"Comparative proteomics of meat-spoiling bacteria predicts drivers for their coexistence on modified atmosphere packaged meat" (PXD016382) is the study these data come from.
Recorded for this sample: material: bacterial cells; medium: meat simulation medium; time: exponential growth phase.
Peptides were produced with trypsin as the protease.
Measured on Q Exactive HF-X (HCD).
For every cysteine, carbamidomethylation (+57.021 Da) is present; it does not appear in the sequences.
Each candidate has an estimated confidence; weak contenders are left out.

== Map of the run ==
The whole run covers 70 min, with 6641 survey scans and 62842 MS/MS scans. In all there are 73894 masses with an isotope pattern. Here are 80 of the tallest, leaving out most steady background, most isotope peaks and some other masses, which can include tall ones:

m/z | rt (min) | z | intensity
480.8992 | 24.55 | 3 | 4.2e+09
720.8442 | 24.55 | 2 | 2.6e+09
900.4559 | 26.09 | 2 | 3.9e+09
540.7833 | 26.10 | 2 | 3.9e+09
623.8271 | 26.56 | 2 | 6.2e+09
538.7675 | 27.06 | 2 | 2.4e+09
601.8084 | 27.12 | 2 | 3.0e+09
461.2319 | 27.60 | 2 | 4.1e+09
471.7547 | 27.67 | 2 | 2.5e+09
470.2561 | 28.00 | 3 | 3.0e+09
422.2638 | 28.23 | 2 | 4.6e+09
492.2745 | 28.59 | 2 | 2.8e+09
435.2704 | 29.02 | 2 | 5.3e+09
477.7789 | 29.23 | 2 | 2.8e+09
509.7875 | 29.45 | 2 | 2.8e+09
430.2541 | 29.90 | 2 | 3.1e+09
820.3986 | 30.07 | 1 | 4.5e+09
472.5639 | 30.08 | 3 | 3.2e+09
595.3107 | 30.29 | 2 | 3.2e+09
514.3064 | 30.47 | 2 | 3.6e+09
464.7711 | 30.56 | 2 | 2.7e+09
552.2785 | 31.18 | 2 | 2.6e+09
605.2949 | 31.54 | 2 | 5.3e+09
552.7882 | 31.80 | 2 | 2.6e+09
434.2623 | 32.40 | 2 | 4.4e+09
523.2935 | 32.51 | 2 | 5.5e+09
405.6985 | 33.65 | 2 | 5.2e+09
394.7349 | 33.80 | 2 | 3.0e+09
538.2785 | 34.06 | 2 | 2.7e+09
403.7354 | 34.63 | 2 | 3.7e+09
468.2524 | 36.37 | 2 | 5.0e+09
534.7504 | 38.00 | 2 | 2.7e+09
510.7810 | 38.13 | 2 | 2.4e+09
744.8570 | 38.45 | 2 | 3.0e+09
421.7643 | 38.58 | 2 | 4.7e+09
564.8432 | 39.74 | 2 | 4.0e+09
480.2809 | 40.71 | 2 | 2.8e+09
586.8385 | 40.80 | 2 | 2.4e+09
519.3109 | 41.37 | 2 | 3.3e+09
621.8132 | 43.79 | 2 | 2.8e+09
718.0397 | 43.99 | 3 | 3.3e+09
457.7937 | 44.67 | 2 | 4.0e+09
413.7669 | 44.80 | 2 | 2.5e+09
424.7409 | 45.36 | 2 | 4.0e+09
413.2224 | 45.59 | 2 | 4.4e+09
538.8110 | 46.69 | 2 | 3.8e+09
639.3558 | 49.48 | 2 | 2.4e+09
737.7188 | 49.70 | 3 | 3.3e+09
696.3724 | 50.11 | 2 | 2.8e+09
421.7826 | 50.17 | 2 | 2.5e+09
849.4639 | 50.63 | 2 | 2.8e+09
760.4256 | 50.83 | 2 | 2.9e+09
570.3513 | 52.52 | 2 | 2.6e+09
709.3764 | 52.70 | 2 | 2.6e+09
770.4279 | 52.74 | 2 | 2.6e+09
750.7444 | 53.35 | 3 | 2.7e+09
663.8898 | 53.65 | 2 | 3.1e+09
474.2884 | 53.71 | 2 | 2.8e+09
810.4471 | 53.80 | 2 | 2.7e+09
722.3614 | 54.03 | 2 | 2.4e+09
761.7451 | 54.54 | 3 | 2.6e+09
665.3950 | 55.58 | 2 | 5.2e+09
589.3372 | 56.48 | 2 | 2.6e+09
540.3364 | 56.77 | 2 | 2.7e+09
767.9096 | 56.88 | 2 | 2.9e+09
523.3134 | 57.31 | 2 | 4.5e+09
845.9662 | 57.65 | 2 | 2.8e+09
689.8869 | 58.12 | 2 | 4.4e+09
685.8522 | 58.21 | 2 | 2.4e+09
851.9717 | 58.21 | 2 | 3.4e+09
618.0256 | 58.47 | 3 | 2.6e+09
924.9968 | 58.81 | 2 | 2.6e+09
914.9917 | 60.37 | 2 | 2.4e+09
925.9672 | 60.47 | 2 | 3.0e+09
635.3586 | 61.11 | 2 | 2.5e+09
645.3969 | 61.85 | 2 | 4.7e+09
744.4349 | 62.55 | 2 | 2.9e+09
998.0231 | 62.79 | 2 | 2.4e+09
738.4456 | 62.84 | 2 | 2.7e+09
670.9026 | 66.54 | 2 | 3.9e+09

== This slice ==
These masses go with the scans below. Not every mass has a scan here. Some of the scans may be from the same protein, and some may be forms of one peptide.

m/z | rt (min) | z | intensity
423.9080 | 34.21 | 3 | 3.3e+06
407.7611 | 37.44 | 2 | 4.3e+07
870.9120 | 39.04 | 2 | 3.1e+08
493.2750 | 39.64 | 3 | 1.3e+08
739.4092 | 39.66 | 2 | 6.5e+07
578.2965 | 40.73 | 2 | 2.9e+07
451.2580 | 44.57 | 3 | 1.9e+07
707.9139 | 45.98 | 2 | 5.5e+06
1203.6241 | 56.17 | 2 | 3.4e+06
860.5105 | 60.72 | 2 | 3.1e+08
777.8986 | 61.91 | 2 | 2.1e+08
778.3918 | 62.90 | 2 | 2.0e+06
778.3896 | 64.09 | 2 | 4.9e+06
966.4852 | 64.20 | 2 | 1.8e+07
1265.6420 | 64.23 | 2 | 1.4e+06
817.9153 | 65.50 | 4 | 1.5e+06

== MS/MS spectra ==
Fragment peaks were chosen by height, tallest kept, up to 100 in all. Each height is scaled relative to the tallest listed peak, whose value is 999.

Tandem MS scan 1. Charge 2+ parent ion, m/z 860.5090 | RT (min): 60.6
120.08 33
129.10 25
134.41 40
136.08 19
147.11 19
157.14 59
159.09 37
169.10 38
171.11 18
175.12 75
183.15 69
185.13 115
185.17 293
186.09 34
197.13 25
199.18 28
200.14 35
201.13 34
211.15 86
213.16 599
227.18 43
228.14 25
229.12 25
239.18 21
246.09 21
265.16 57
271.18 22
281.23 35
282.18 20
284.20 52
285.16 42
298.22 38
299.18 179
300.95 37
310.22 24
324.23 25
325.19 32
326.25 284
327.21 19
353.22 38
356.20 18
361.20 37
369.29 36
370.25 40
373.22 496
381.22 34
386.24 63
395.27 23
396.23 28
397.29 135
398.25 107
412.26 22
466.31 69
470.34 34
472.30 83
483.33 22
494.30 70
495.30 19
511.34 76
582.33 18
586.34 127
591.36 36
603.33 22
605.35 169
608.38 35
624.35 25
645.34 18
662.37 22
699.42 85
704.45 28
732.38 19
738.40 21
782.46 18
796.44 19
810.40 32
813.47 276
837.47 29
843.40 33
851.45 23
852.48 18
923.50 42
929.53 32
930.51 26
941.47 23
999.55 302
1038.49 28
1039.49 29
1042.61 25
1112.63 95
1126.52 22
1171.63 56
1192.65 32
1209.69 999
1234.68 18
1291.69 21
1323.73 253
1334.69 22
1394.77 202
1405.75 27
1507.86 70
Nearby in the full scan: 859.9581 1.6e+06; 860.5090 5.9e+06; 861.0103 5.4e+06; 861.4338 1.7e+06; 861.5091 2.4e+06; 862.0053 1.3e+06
Leading candidate: VIIANPLWNLNVPTR (0.99)
Protein: FMN dependent NADH:quinone oxidoreductase (azoR, A0AAW9JPA9)
Assigned peaks: 175.12 -> y1; 373.22 -> y3; 472.30 -> y4; 586.34 -> y5; 699.42 -> y6; 813.47 -> y7; 999.55 -> y8; 1112.63 -> y9; 1209.69 -> y10; 605.35 -> y10++; 1323.73 -> y11; 662.37 -> y11++; 1394.77 -> y12; 1507.86 -> y13; 213.16 -> b2; 326.25 -> b3; 397.29 -> b4; 608.38 -> b6; 356.20 -> y3-NH3; 796.44 -> y7-NH3; 494.30 -> b5-NH3; 591.36 -> b6-NH3; 704.45 -> b7-NH3; 185.17 -> a2; 369.29 -> a4; 157.14 -> internal-IA-CO; 183.15 -> internal-PL-CO; 185.13 -> internal-IA; 186.09 -> internal-AN; 197.13 -> internal-VP; 199.18 -> internal-II-CO; 200.14 -> internal-NL-CO; 211.15 -> internal-PL; 227.18 -> internal-II; 228.14 -> internal-NL; 298.22 -> internal-IIA; 299.18 -> internal-IAN; 325.19 -> internal-NPL; 327.21 -> internal-LNV; 396.23 -> internal-IANP; 412.26 -> internal-IIAN; 624.35 -> internal-PLWNL; 738.40 -> internal-PLWNLN; 159.09 -> Imm-W

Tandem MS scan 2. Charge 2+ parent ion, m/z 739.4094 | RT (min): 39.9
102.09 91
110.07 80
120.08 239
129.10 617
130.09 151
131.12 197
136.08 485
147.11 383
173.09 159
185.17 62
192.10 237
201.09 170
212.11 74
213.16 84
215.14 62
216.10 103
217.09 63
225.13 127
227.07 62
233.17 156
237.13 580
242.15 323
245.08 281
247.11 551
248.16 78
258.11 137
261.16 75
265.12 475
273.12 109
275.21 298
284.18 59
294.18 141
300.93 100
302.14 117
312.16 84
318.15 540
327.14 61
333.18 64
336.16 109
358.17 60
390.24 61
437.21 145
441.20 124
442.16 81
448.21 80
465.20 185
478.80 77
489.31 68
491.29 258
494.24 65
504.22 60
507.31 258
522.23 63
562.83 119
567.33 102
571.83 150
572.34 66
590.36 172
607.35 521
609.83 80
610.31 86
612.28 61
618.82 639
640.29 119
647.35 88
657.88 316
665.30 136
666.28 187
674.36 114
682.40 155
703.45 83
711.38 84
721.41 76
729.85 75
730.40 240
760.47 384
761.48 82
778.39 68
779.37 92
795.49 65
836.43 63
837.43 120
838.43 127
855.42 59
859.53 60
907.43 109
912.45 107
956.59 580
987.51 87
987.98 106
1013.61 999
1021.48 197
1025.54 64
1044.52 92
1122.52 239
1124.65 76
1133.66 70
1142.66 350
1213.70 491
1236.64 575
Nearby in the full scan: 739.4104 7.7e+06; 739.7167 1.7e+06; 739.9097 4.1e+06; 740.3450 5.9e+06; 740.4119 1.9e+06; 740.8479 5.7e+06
Leading candidate: YTAEGPVGLVTDKK (0.99)
Protein: FMN dependent NADH:quinone oxidoreductase (azoR, A0AAW9JPA9)
Assigned peaks: 147.11 -> y1; 275.21 -> y2; 390.24 -> y3; 491.29 -> y4; 590.36 -> y5; 703.45 -> y6; 760.47 -> y7; 859.53 -> y8; 956.59 -> y9; 478.80 -> y9++; 1013.61 -> y10; 507.31 -> y10++; 1142.66 -> y11; 571.83 -> y11++; 1213.70 -> y12; 607.35 -> y12++; 657.88 -> y13++; 265.12 -> b2; 336.16 -> b3; 465.20 -> b4; 522.23 -> b5; 129.10 -> y1-H2O; 130.09 -> y1-NH3; 1124.65 -> y11-H2O; 562.83 -> y11-H2O++; 247.11 -> b2-H2O; 318.15 -> b3-H2O; 504.22 -> b5-H2O; 237.13 -> a2; 437.21 -> a4; 730.40 -> parent-H2O++; 173.09 -> internal-TA; 185.17 -> internal-LV-CO; 201.09 -> internal-AE; 213.16 -> internal-LV; 217.09 -> internal-TD; 258.11 -> internal-AEG; 302.14 -> internal-TAE; 136.08 -> Imm-Y

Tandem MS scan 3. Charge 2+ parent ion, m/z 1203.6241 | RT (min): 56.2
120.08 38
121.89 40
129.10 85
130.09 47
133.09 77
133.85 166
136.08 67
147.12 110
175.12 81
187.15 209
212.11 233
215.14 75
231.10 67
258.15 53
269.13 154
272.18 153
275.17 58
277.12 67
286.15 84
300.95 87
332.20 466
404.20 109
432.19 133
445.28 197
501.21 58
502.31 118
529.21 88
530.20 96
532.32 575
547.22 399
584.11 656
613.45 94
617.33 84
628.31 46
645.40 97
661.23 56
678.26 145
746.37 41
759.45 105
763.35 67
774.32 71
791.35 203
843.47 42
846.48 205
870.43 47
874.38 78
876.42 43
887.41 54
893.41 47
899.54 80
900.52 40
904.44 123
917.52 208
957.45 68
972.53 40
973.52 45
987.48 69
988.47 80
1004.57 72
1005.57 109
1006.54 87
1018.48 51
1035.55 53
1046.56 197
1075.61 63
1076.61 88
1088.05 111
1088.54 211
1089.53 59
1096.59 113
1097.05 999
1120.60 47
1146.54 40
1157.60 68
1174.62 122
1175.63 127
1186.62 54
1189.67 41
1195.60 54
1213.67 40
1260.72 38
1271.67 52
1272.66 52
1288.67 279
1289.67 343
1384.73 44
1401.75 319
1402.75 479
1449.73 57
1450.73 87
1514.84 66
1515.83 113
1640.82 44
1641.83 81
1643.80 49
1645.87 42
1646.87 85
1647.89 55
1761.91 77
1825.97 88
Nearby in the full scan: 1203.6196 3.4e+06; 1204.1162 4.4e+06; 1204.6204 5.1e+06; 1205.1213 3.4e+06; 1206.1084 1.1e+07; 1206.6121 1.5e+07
Leading candidate: TLPNGYDMILNQEASNISLGQK (0.99)
Protein: ABC transporter ATP-binding protein (RAK27_16600, A0AAW9K380)
Assigned peaks: 147.12 -> y1; 275.17 -> y2; 332.20 -> y3; 445.28 -> y4; 532.32 -> y5; 645.40 -> y6; 759.45 -> y7; 846.48 -> y8; 917.52 -> y9; 1046.56 -> y10; 1174.62 -> y11; 1288.67 -> y12; 1401.75 -> y13; 1514.84 -> y14; 1645.87 -> y15; 215.14 -> b2; 129.10 -> y1-H2O; 130.09 -> y1-NH3; 258.15 -> y2-NH3; 1157.60 -> y11-NH3; 1384.73 -> y13-NH3; 628.31 -> b6-H2O; 874.38 -> b8-H2O; 987.48 -> b9-H2O; 187.15 -> a2; 269.13 -> internal-PNG; 432.19 -> internal-PNGY; 547.22 -> internal-PNGYD; 678.26 -> internal-PNGYDM; 136.08 -> Imm-Y; 1175.63 -> y11 13C; 1289.67 -> y12 13C; 1402.75 -> y13 13C

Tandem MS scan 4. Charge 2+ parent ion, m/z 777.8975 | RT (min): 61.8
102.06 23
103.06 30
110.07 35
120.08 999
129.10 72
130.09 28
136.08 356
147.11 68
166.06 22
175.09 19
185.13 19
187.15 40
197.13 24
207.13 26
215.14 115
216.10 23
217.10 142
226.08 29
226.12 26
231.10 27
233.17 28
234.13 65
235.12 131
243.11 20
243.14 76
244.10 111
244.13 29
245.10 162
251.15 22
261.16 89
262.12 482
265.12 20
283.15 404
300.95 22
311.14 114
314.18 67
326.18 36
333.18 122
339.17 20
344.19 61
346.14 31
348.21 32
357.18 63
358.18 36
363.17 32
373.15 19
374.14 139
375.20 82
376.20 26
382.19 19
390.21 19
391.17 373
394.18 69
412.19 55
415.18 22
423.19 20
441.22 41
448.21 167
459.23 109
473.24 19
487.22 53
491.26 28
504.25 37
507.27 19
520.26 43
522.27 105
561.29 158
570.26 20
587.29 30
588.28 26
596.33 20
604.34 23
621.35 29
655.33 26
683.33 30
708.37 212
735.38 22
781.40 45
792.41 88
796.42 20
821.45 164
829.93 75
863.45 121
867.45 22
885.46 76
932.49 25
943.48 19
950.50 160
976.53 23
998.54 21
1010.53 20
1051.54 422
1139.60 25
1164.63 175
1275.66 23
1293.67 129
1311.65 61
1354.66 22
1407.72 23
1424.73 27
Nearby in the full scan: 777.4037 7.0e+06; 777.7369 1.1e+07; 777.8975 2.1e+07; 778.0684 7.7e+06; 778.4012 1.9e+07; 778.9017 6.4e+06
Leading candidate: FNELTELFLDADK (0.99)
Protein: FMN dependent NADH:quinone oxidoreductase (azoR, A0AAW9JPA9)
Assigned peaks: 147.11 -> y1; 333.18 -> y3; 448.21 -> y4; 561.29 -> y5; 708.37 -> y6; 821.45 -> y7; 950.50 -> y8; 1051.54 -> y9; 1164.63 -> y10; 1293.67 -> y11; 1407.72 -> y12; 262.12 -> b2; 391.17 -> b3; 504.25 -> b4; 129.10 -> y1-H2O; 130.09 -> y1-NH3; 244.13 -> y2-H2O; 932.49 -> y8-H2O; 1275.66 -> y11-H2O; 245.10 -> b2-NH3; 373.15 -> b3-H2O; 374.14 -> b3-NH3; 487.22 -> b4-NH3; 587.29 -> b5-H2O; 588.28 -> b5-NH3; 234.13 -> a2; 363.17 -> a3; 187.15 -> internal-LT-CO; 197.13 -> internal-LT-H2O; 215.14 -> internal-LT; 216.10 -> internal-NE-CO; 226.08 -> internal-NE-H2O; 231.10 -> internal-TE; 233.17 -> internal-LF-CO; 243.14 -> internal-EL; 244.10 -> internal-NE; 261.16 -> internal-LF; 326.18 -> internal-ELT-H2O; 339.17 -> internal-NEL-H2O; 344.19 -> internal-ELT; 357.18 -> internal-NEL; 390.21 -> internal-ELF; 491.26 -> internal-TELF; 102.06 -> Imm-E; 120.08 -> Imm-F

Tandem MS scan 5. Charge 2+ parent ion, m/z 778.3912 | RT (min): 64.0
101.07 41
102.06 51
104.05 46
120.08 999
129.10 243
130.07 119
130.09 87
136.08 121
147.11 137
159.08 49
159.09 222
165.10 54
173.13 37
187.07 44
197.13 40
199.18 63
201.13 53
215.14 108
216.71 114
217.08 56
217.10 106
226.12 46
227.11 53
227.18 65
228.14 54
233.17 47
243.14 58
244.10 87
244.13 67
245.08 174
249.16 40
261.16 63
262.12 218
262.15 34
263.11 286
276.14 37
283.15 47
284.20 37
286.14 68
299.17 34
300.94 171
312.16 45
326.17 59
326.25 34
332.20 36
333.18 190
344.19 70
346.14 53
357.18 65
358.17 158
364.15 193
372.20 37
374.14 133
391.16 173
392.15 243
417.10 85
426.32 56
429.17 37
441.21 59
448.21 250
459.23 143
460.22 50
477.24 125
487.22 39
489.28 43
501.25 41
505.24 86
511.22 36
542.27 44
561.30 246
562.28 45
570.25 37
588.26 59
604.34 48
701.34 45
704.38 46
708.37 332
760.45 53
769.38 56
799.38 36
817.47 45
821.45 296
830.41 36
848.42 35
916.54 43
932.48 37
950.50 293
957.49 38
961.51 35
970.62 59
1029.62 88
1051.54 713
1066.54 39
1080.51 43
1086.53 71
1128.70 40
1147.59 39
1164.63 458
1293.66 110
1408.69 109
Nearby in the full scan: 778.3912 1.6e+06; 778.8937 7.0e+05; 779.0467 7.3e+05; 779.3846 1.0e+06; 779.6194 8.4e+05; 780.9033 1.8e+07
Against scan 4, this peptide measures about 0.99 Da heavier. The peaks in common include scan 4's y4, y5, y6, y7, y8, y9, y10 and y11. Moved by the same mass: scan 4's b2 to 263.11, b3 to 392.15, b4 to 505.24, y12 to 1408.69.
Leading candidate: FN(deam)ELTELFLDADK (0.99)
Protein: FMN dependent NADH:quinone oxidoreductase (azoR, A0AAW9JPA9)
Assigned peaks: 147.11 -> y1; 333.18 -> y3; 448.21 -> y4; 561.30 -> y5; 708.37 -> y6; 821.45 -> y7; 950.50 -> y8; 1051.54 -> y9; 1164.63 -> y10; 1293.66 -> y11; 1408.69 -> y12; 263.11 -> b2; 392.15 -> b3; 505.24 -> b4; 848.42 -> b7; 129.10 -> y1-H2O; 130.09 -> y1-NH3; 244.13 -> y2-H2O; 932.48 -> y8-H2O; 1147.59 -> y10-NH3; 374.14 -> b3-H2O; 487.22 -> b4-H2O; 830.41 -> b7-H2O; 364.15 -> a3; 477.24 -> a4; 769.38 -> parent-H2O++; 159.08 -> internal-DA-CO; 187.07 -> internal-DA; 197.13 -> internal-LT-H2O; 215.14 -> internal-LT; 233.17 -> internal-LF-CO; 243.14 -> internal-EL; 245.08 -> internal-N(deam)E; 261.16 -> internal-LF; 326.17 -> internal-ELT-H2O; 344.19 -> internal-ELT; 358.17 -> internal-N(deam)EL; 489.28 -> internal-LFLD; 102.06 -> Imm-E; 120.08 -> Imm-F

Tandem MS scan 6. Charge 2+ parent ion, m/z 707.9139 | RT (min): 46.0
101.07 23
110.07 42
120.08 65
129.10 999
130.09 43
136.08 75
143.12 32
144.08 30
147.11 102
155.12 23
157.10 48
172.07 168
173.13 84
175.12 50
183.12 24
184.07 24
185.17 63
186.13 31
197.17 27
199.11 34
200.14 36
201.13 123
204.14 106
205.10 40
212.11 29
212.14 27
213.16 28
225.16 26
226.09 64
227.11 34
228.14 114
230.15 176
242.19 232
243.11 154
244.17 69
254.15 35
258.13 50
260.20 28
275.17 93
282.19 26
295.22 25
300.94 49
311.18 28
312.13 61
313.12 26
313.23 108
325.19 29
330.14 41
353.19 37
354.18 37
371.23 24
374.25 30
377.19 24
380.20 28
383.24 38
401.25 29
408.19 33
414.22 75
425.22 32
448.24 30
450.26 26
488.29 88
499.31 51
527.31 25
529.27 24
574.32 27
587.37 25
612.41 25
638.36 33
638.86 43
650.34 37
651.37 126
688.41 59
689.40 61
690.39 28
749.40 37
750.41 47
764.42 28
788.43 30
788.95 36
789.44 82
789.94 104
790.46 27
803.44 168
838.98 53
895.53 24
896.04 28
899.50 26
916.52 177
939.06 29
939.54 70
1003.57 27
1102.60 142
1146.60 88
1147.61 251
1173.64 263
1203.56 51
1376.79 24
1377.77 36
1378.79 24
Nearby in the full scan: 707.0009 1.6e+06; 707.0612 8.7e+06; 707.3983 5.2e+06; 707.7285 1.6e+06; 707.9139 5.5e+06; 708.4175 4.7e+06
Leading candidate: LKAWIDTVNVAGK (0.99)
Protein: FMN dependent NADH:quinone oxidoreductase (azoR, A0AAW9JPA9)
Assigned peaks: 147.11 -> y1; 204.14 -> y2; 275.17 -> y3; 374.25 -> y4; 488.29 -> y5; 688.41 -> y7; 803.44 -> y8; 916.52 -> y9; 1102.60 -> y10; 1173.64 -> y11; 651.37 -> y12++; 242.19 -> b2; 313.23 -> b3; 499.31 -> b4; 129.10 -> y1-H2O; 130.09 -> y1-NH3; 186.13 -> y2-H2O; 899.50 -> y9-NH3; 450.26 -> y9-NH3++; 225.16 -> b2-NH3; 295.22 -> b3-H2O; 228.14 -> internal-VAG
Likely interfering peptide: NGASLVTVTKPNSVVAEQFR (3+, m/z 706.39): 172.07 -> b2; 175.12 -> y1; 243.11 -> b3; 330.14 -> b4; 650.34 -> y5; 749.40 -> y6; 1146.60 -> y10

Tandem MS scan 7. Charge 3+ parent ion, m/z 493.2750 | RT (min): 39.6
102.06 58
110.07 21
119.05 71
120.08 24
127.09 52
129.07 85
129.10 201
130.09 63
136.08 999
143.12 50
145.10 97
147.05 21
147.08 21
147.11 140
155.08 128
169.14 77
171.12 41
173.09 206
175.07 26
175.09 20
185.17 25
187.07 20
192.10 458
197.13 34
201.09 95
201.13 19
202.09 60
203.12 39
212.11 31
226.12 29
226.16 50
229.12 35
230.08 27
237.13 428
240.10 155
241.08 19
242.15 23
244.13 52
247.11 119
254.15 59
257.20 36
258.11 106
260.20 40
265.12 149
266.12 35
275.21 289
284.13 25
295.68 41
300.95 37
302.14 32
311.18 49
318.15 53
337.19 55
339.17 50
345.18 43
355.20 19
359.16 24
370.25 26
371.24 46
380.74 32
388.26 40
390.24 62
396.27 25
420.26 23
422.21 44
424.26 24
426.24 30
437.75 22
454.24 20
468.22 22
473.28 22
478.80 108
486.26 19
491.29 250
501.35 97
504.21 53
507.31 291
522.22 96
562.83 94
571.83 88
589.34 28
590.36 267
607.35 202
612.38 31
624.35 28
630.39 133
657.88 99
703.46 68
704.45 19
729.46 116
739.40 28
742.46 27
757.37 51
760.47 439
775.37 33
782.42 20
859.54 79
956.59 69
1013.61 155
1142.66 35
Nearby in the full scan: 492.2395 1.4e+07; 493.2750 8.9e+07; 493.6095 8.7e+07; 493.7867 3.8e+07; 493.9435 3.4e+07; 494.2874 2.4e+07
The same neutral mass as scan 2, in a different charge state and at about the same time. Recurring here: that scan's y9, y9++, y10, y10++, y11, y11++, y12++ and y13++.
Leading candidate: YTAEGPVGLVTDKK (0.99)
Protein: FMN dependent NADH:quinone oxidoreductase (azoR, A0AAW9JPA9)
Assigned peaks: 147.11 -> y1; 275.21 -> y2; 390.24 -> y3; 491.29 -> y4; 590.36 -> y5; 295.68 -> y5++; 760.47 -> y7; 380.74 -> y7++; 859.54 -> y8; 956.59 -> y9; 478.80 -> y9++; 1013.61 -> y10; 507.31 -> y10++; 1142.66 -> y11; 571.83 -> y11++; 607.35 -> y12++; 657.88 -> y13++; 265.12 -> b2; 522.22 -> b5; 775.37 -> b8; 129.10 -> y1-H2O; 130.09 -> y1-NH3; 257.20 -> y2-H2O; 473.28 -> y4-H2O; 742.46 -> y7-H2O; 562.83 -> y11-H2O++; 247.11 -> b2-H2O; 318.15 -> b3-H2O; 504.21 -> b5-H2O; 757.37 -> b8-H2O; 237.13 -> a2; 127.09 -> internal-GP-CO; 143.12 -> internal-GL-CO; 145.10 -> internal-TA-CO; 155.08 -> internal-GP; 169.14 -> internal-PV-CO; 171.12 -> internal-GL; 173.09 -> internal-TA; 187.07 -> internal-EG; 197.13 -> internal-PV; 201.09 -> internal-AE; 201.13 -> internal-VT; 240.10 -> internal-AEG-H2O; 244.13 -> internal-DK; 254.15 -> internal-GPV; 258.11 -> internal-AEG; 266.12 -> internal-EGP-H2O; 284.13 -> internal-EGP; 302.14 -> internal-TAE; 311.18 -> internal-GPVG; 345.18 -> internal-TDK; 359.16 -> internal-TAEG; 102.06 -> Imm-E; 136.08 -> Imm-Y

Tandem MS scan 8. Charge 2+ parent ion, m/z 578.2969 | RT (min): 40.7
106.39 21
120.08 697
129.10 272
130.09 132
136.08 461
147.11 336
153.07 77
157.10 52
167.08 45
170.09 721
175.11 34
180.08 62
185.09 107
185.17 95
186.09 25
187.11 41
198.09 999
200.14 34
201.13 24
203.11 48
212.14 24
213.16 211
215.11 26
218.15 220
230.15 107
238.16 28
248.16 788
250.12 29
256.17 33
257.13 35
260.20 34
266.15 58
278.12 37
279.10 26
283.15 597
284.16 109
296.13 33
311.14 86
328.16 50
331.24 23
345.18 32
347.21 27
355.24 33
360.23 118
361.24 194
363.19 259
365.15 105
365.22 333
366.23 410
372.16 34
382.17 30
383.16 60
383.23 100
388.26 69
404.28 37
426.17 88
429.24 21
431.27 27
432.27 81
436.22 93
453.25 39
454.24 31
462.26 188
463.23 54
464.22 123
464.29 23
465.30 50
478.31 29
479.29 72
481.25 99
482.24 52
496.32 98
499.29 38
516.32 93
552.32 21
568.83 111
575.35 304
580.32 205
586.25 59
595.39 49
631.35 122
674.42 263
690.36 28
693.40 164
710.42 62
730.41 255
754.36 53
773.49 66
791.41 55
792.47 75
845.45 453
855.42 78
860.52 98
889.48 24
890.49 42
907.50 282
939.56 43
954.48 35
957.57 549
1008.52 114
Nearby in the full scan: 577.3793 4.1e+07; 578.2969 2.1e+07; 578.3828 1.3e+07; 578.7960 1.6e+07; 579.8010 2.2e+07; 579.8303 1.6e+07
Leading candidate: FYDVDQGAIK (0.99)
Protein: ABC transporter ATP-binding protein (RAK27_16600, A0AAW9K380)
Assigned peaks: 147.11 -> y1; 260.20 -> y2; 331.24 -> y3; 388.26 -> y4; 516.32 -> y5; 631.35 -> y6; 845.45 -> y8; 1008.52 -> y9; 311.14 -> b2; 426.17 -> b3; 129.10 -> y1-H2O; 130.09 -> y1-NH3; 499.29 -> y5-NH3; 283.15 -> a2; 257.13 -> internal-QGA; 372.16 -> internal-DQGA; 120.08 -> Imm-F; 136.08 -> Imm-Y

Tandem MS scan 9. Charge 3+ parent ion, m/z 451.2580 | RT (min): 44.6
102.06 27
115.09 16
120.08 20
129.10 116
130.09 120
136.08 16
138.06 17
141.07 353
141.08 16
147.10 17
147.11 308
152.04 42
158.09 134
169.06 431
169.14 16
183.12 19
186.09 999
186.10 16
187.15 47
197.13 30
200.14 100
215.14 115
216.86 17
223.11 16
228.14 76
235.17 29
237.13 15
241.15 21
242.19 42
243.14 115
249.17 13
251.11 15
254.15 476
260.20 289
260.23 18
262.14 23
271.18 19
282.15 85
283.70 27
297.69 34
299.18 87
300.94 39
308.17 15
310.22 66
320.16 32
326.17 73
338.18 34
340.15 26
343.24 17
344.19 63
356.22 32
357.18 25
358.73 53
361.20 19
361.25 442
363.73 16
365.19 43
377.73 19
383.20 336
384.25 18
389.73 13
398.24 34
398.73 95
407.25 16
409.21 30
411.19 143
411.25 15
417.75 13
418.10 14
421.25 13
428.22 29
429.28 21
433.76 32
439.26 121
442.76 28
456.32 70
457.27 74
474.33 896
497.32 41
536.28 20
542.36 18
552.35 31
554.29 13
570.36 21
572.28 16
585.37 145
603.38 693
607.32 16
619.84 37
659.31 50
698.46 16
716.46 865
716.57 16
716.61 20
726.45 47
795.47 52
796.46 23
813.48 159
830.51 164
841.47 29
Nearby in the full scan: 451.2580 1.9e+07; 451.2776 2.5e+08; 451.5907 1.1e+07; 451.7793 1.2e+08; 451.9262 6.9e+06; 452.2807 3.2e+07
Leading candidate: INRLPVSYFDK (0.90)
Protein: ABC transporter ATP-binding protein (RAK27_16600, A0AAW9K380)
Assigned peaks: 147.11 -> y1; 262.14 -> y2; 409.21 -> y3; 572.28 -> y4; 659.31 -> y5; 428.22 -> y7++; 619.84 -> y10++; 228.14 -> b2; 497.32 -> b4; 249.17 -> b4++; 297.69 -> b5++; 129.10 -> y1-H2O; 130.09 -> y1-NH3; 200.14 -> a2; 120.08 -> Imm-F; 136.08 -> Imm-Y

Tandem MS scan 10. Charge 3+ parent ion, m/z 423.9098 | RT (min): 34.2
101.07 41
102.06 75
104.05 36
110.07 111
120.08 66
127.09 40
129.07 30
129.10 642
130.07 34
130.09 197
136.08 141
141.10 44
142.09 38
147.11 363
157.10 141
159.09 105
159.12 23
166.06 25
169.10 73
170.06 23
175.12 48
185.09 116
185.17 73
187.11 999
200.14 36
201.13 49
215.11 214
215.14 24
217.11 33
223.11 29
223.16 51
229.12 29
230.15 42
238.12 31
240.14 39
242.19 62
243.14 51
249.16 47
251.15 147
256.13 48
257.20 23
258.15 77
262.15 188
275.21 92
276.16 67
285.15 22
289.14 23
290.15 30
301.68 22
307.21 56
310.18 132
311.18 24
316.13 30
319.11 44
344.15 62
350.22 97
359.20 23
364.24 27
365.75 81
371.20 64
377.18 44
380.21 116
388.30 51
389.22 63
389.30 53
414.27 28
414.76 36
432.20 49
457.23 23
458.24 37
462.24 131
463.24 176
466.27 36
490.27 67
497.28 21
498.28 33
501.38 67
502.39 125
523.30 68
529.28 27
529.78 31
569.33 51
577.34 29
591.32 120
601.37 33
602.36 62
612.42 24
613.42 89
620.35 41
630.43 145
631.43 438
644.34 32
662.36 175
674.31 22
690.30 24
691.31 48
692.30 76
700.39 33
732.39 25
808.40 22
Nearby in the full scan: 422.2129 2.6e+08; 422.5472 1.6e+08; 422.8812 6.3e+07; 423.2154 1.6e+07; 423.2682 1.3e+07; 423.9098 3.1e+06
Leading candidate: VLHIQS(-h2o)SGGVYK (0.20); else VLHIQSS(-h2o)GGVYK (0.20); else anything else (0.60)
Positional isomers that this scan does not fully resolve.
Protein: FMN dependent NADH:quinone oxidoreductase (azoR, A0AAW9JPA9), if the peptide is right
Assigned peaks under the best match: 147.11 -> y1; 310.18 -> y2; 466.27 -> y4; 523.30 -> y5; 262.15 -> y5++; 529.28 -> y10++; 350.22 -> b3; 129.10 -> y1-H2O; 130.09 -> y1-NH3; 185.17 -> a2; 101.07 -> Imm-Q; 110.07 -> Imm-H; 136.08 -> Imm-Y

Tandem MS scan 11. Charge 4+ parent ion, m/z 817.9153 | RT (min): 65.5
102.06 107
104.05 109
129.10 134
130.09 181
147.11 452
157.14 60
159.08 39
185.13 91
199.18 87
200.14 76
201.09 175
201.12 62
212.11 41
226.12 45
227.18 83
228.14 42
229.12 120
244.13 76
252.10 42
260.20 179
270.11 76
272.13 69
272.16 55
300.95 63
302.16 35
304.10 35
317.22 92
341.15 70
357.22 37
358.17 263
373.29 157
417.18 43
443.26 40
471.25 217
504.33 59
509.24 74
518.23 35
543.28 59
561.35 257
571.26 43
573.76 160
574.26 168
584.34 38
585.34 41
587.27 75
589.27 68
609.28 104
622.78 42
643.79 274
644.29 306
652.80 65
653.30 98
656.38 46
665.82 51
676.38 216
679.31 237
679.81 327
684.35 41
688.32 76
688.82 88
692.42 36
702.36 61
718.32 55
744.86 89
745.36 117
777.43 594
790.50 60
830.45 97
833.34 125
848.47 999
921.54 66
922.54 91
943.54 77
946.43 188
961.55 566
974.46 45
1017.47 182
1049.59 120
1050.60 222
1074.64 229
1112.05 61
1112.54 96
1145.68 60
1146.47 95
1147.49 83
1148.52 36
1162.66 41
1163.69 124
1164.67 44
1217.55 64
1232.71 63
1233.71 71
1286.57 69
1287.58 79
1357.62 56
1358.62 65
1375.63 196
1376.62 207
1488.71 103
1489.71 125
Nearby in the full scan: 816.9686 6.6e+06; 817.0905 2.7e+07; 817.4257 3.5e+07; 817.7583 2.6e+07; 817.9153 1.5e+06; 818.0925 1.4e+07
Leading candidate: none found

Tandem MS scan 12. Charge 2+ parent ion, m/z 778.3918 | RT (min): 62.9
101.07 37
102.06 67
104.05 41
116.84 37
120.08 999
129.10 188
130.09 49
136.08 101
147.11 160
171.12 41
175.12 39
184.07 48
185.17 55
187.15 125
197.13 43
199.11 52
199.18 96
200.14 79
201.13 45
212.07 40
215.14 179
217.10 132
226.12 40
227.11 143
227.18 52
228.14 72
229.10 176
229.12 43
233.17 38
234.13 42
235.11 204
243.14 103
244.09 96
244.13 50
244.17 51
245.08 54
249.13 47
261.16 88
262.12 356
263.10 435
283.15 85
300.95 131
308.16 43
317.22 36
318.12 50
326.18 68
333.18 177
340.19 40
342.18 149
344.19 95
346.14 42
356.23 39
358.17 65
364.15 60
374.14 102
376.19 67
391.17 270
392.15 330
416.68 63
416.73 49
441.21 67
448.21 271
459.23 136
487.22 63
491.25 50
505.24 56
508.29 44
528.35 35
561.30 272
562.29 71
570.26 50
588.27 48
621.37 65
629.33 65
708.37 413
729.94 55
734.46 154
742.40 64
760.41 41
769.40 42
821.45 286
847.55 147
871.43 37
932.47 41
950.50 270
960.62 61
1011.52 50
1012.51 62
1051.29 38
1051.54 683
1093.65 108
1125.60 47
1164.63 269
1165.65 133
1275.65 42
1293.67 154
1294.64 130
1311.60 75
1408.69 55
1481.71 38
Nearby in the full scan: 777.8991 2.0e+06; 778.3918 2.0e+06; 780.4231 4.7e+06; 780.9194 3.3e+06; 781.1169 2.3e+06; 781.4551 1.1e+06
The same precursor as scan 5. The peaks in common include scan 5's y5, y6, y7, y8, y9, y10, y11 and y12.
Leading candidate: FN(deam)ELTELFLDADK (0.98)
Protein: FMN dependent NADH:quinone oxidoreductase (azoR, A0AAW9JPA9)
Assigned peaks: 147.11 -> y1; 333.18 -> y3; 448.21 -> y4; 561.30 -> y5; 708.37 -> y6; 821.45 -> y7; 950.50 -> y8; 1051.54 -> y9; 1164.63 -> y10; 1293.67 -> y11; 1408.69 -> y12; 263.10 -> b2; 392.15 -> b3; 505.24 -> b4; 1294.64 -> b11; 129.10 -> y1-H2O; 130.09 -> y1-NH3; 244.13 -> y2-H2O; 374.14 -> b3-H2O; 487.22 -> b4-H2O; 588.27 -> b5-H2O; 235.11 -> a2; 364.15 -> a3; 187.15 -> internal-LT-CO; 197.13 -> internal-LT-H2O; 201.13 -> internal-LD-CO; 215.14 -> internal-LT; 229.12 -> internal-LD; 233.17 -> internal-LF-CO; 243.14 -> internal-EL; 261.16 -> internal-LF; 326.18 -> internal-ELT-H2O; 344.19 -> internal-ELT; 358.17 -> internal-N(deam)EL; 376.19 -> internal-FLD; 491.25 -> internal-TELF; 102.06 -> Imm-E; 120.08 -> Imm-F

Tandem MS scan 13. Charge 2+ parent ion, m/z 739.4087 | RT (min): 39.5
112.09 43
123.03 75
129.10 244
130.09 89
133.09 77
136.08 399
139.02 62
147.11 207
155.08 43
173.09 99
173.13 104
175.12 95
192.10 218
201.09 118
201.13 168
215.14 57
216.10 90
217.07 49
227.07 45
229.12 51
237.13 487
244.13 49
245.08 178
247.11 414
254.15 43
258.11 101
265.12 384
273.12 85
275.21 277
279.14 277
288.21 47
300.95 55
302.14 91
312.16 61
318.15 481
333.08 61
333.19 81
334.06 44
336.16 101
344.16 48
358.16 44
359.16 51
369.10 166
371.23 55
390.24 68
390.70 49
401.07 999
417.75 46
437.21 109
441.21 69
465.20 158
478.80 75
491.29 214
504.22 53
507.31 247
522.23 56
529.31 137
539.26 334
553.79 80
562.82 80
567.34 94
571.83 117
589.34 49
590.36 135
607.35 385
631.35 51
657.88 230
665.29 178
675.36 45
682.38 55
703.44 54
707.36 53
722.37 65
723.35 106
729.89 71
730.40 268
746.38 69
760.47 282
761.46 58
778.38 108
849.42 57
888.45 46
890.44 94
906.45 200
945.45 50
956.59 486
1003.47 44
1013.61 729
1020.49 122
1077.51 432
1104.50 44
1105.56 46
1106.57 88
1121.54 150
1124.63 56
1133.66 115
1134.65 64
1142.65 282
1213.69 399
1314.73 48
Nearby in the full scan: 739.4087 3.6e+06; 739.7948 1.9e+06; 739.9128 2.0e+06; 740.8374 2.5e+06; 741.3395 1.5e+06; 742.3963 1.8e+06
Same neutral mass as scan 7, at another charge and at about the same time. Shared peaks include scan 7's y9, y9++, y10, y10++, y11, y11++, y12++ and y13++.
Leading candidate: YTAEGPVGLVTDKK (0.99)
Protein: FMN dependent NADH:quinone oxidoreductase (azoR, A0AAW9JPA9)
Assigned peaks: 147.11 -> y1; 275.21 -> y2; 390.24 -> y3; 491.29 -> y4; 590.36 -> y5; 703.44 -> y6; 760.47 -> y7; 956.59 -> y9; 478.80 -> y9++; 1013.61 -> y10; 507.31 -> y10++; 1142.65 -> y11; 571.83 -> y11++; 1213.69 -> y12; 607.35 -> y12++; 657.88 -> y13++; 265.12 -> b2; 336.16 -> b3; 465.20 -> b4; 522.23 -> b5; 888.45 -> b9; 129.10 -> y1-H2O; 130.09 -> y1-NH3; 562.82 -> y11-H2O++; 247.11 -> b2-H2O; 318.15 -> b3-H2O; 504.22 -> b5-H2O; 237.13 -> a2; 437.21 -> a4; 730.40 -> parent-H2O++; 155.08 -> internal-GP; 173.09 -> internal-TA; 173.13 -> internal-VT-CO; 201.09 -> internal-AE; 201.13 -> internal-VT; 244.13 -> internal-DK; 254.15 -> internal-GPV; 258.11 -> internal-AEG; 302.14 -> internal-TAE; 359.16 -> internal-TAEG; 371.23 -> internal-GLVT; 136.08 -> Imm-Y
Likely interfering peptide: EDITNGAISMNGEK (2+, m/z 739.85): 245.08 -> b2; 358.16 -> b3; 778.38 -> y7; 849.42 -> y8; 906.45 -> y9; 1020.49 -> y10; 1121.54 -> y11

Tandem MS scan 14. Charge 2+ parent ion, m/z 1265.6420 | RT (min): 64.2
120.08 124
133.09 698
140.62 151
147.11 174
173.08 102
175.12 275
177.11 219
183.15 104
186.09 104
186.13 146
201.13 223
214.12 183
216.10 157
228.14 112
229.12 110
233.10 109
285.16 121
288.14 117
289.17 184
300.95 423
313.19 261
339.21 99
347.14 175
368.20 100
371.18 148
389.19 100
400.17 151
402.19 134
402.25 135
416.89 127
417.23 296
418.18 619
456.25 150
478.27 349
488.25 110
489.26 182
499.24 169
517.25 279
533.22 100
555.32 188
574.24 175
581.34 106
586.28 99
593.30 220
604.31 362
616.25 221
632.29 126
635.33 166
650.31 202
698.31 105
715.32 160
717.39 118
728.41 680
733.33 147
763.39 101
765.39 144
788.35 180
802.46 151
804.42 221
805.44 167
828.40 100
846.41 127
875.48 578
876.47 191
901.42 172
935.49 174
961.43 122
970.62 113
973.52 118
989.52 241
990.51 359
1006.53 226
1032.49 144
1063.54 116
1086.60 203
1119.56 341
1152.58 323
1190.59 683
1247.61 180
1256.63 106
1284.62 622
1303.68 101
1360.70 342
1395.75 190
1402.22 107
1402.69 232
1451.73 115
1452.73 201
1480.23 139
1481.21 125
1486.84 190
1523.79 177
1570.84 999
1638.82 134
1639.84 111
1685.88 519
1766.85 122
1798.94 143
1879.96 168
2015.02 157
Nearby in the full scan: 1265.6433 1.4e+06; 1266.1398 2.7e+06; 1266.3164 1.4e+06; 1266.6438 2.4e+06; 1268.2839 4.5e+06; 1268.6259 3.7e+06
Leading candidate: SQFGMVLQDAWLYN(deam)ASISDNIR picked at isotope +1 (0.80); else anything else (0.20)
Protein: ABC transporter ATP-binding protein (RAK27_16600, A0AAW9K380), if the peptide is right
Assigned peaks: 175.12 -> y1; 402.25 -> y3; 604.31 -> y5; 717.39 -> y6; 804.42 -> y7; 875.48 -> y8; 990.51 -> y9; 1452.73 -> y12; 1523.79 -> y13; 1638.82 -> y14; 1766.85 -> y15; 1879.96 -> y16; 216.10 -> b2; 650.31 -> b6; 763.39 -> b7; 402.19 -> b4-H2O; 533.22 -> b5-H2O; 632.29 -> b6-H2O; 1256.63 -> parent-NH3++; 120.08 -> Imm-F

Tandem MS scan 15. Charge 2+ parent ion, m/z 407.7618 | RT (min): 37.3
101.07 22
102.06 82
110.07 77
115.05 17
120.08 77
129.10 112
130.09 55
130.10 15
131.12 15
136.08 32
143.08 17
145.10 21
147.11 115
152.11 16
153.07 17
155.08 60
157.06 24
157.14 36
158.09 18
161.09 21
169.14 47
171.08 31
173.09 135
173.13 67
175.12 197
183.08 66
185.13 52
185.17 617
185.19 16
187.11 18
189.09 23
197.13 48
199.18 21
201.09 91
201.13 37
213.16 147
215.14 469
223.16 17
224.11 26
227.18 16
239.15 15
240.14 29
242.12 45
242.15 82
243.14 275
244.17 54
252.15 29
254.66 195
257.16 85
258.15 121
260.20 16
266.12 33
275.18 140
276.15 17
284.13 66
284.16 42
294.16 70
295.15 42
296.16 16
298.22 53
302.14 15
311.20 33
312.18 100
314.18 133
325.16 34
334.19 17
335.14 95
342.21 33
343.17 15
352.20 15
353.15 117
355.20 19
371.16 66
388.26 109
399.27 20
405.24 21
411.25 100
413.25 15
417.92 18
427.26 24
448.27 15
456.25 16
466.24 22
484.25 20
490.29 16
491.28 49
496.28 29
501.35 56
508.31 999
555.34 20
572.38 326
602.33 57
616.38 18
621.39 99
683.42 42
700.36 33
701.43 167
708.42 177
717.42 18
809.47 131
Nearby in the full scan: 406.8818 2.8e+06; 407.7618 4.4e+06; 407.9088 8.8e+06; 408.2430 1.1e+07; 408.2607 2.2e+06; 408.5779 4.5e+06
Leading candidate: LEALIQK (0.98)
Protein: ABC transporter ATP-binding protein (RAK27_16600, A0AAW9K380)
Assigned peaks: 147.11 -> y1; 275.18 -> y2; 388.26 -> y3; 501.35 -> y4; 572.38 -> y5; 701.43 -> y6; 243.14 -> b2; 314.18 -> b3; 427.26 -> b4; 129.10 -> y1-H2O; 130.09 -> y1-NH3; 257.16 -> y2-H2O; 258.15 -> y2-NH3; 683.42 -> y6-H2O; 296.16 -> b3-H2O; 215.14 -> a2; 399.27 -> a4; 298.22 -> internal-ALI; 101.07 -> Imm-Q; 102.06 -> Imm-E

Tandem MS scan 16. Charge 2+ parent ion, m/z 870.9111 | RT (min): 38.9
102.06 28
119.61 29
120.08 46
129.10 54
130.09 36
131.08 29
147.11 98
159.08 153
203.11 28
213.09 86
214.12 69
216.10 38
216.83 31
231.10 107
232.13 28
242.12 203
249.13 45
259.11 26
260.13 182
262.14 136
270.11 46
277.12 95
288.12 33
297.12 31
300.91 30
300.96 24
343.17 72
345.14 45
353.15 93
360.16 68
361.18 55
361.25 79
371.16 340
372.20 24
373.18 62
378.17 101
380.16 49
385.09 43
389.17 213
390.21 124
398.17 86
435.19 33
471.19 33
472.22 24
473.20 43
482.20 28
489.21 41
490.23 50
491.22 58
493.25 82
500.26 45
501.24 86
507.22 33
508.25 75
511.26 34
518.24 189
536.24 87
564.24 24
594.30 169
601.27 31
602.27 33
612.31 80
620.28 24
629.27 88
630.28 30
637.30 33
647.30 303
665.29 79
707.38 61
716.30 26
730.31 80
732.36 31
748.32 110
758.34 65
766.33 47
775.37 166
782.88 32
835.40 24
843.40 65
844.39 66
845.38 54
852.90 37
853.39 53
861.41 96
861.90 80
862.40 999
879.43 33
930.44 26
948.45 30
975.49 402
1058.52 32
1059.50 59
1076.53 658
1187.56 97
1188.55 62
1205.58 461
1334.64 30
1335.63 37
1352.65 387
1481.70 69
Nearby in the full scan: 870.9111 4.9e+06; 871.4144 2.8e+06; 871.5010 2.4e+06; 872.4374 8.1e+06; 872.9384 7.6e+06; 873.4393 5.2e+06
Leading candidate: TGTEFETLSQEQQDK (0.99)
Protein: FMN dependent NADH:quinone oxidoreductase (azoR, A0AAW9JPA9)
Assigned peaks: 147.11 -> y1; 262.14 -> y2; 775.37 -> y6; 862.40 -> y7; 975.49 -> y8; 1076.53 -> y9; 1205.58 -> y10; 1352.65 -> y11; 1481.70 -> y12; 159.08 -> b2; 260.13 -> b3; 389.17 -> b4; 536.24 -> b5; 665.29 -> b6; 766.33 -> b7; 129.10 -> y1-H2O; 130.09 -> y1-NH3; 373.18 -> y3-NH3; 501.24 -> y4-NH3; 630.28 -> y5-NH3; 758.34 -> y6-NH3; 844.39 -> y7-H2O; 845.38 -> y7-NH3; 1058.52 -> y9-H2O; 1187.56 -> y10-H2O; 1188.55 -> y10-NH3; 1334.64 -> y11-H2O; 1335.63 -> y11-NH3; 782.88 -> y13-H2O++; 242.12 -> b3-H2O; 371.16 -> b4-H2O; 748.32 -> b7-H2O; 861.41 -> b8-H2O; 948.45 -> b9-H2O; 131.08 -> a2; 232.13 -> a3; 361.18 -> a4; 508.25 -> a5; 861.90 -> parent-H2O++; 203.11 -> internal-TE-CO; 213.09 -> internal-TE-H2O; 216.10 -> internal-SQ; 231.10 -> internal-TE; 249.13 -> internal-EF-CO; 259.11 -> internal-EF-H2O; 270.11 -> internal-GTE-H2O; 277.12 -> internal-EF; 288.12 -> internal-GTE; 345.14 -> internal-SQE; 360.16 -> internal-TEF-H2O; 378.17 -> internal-TEF; 435.19 -> internal-GTEF; 507.22 -> internal-TEFE; 102.06 -> Imm-E; 120.08 -> Imm-F

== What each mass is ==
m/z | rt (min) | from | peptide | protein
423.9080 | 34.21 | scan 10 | VLHIQS(-h2o)SGGVYK (only a guess) | azoR, if the peptide is right
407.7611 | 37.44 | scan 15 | LEALIQK | ABC transporter ATP-binding protein (A0AAW9K380)
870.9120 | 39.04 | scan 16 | TGTEFETLSQEQQDK | azoR
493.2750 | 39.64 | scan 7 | YTAEGPVGLVTDKK | azoR
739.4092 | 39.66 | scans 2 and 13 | YTAEGPVGLVTDKK | azoR
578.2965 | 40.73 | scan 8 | FYDVDQGAIK | ABC transporter ATP-binding protein (A0AAW9K380)
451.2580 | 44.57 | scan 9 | INRLPVSYFDK | ABC transporter ATP-binding protein (A0AAW9K380)
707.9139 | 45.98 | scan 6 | LKAWIDTVNVAGK | azoR
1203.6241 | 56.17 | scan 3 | TLPNGYDMILNQEASNISLGQK | ABC transporter ATP-binding protein (A0AAW9K380)
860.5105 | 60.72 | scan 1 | VIIANPLWNLNVPTR | azoR
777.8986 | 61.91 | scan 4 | FNELTELFLDADK | azoR
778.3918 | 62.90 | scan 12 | FN(deam)ELTELFLDADK | azoR
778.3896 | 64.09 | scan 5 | FN(deam)ELTELFLDADK | azoR
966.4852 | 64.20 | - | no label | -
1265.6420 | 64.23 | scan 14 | SQFGMVLQDAWLYN(deam)ASISDNIR picked at isotope +1 (uncertain) | ABC transporter ATP-binding protein (A0AAW9K380), if the peptide is right
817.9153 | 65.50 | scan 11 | no label | -

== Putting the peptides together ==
- Scans 1, 2, 4, 5, 6, 7, 12, 13 and 16: 5 peptides of FMN dependent NADH:quinone oxidoreductase (azoR, A0AAW9JPA9). These scans cover residues 65-79, 83-123 and 127-140 of its 206 residues. Scan 10 may belong here too.
- Scans 3, 8, 9 and 15: 4 peptides of ABC transporter ATP-binding protein (RAK27_16600, A0AAW9K380). These scans cover residues 115-125, 400-409, 472-493 and 522-528 of its 592 residues. Scan 14 may belong here too.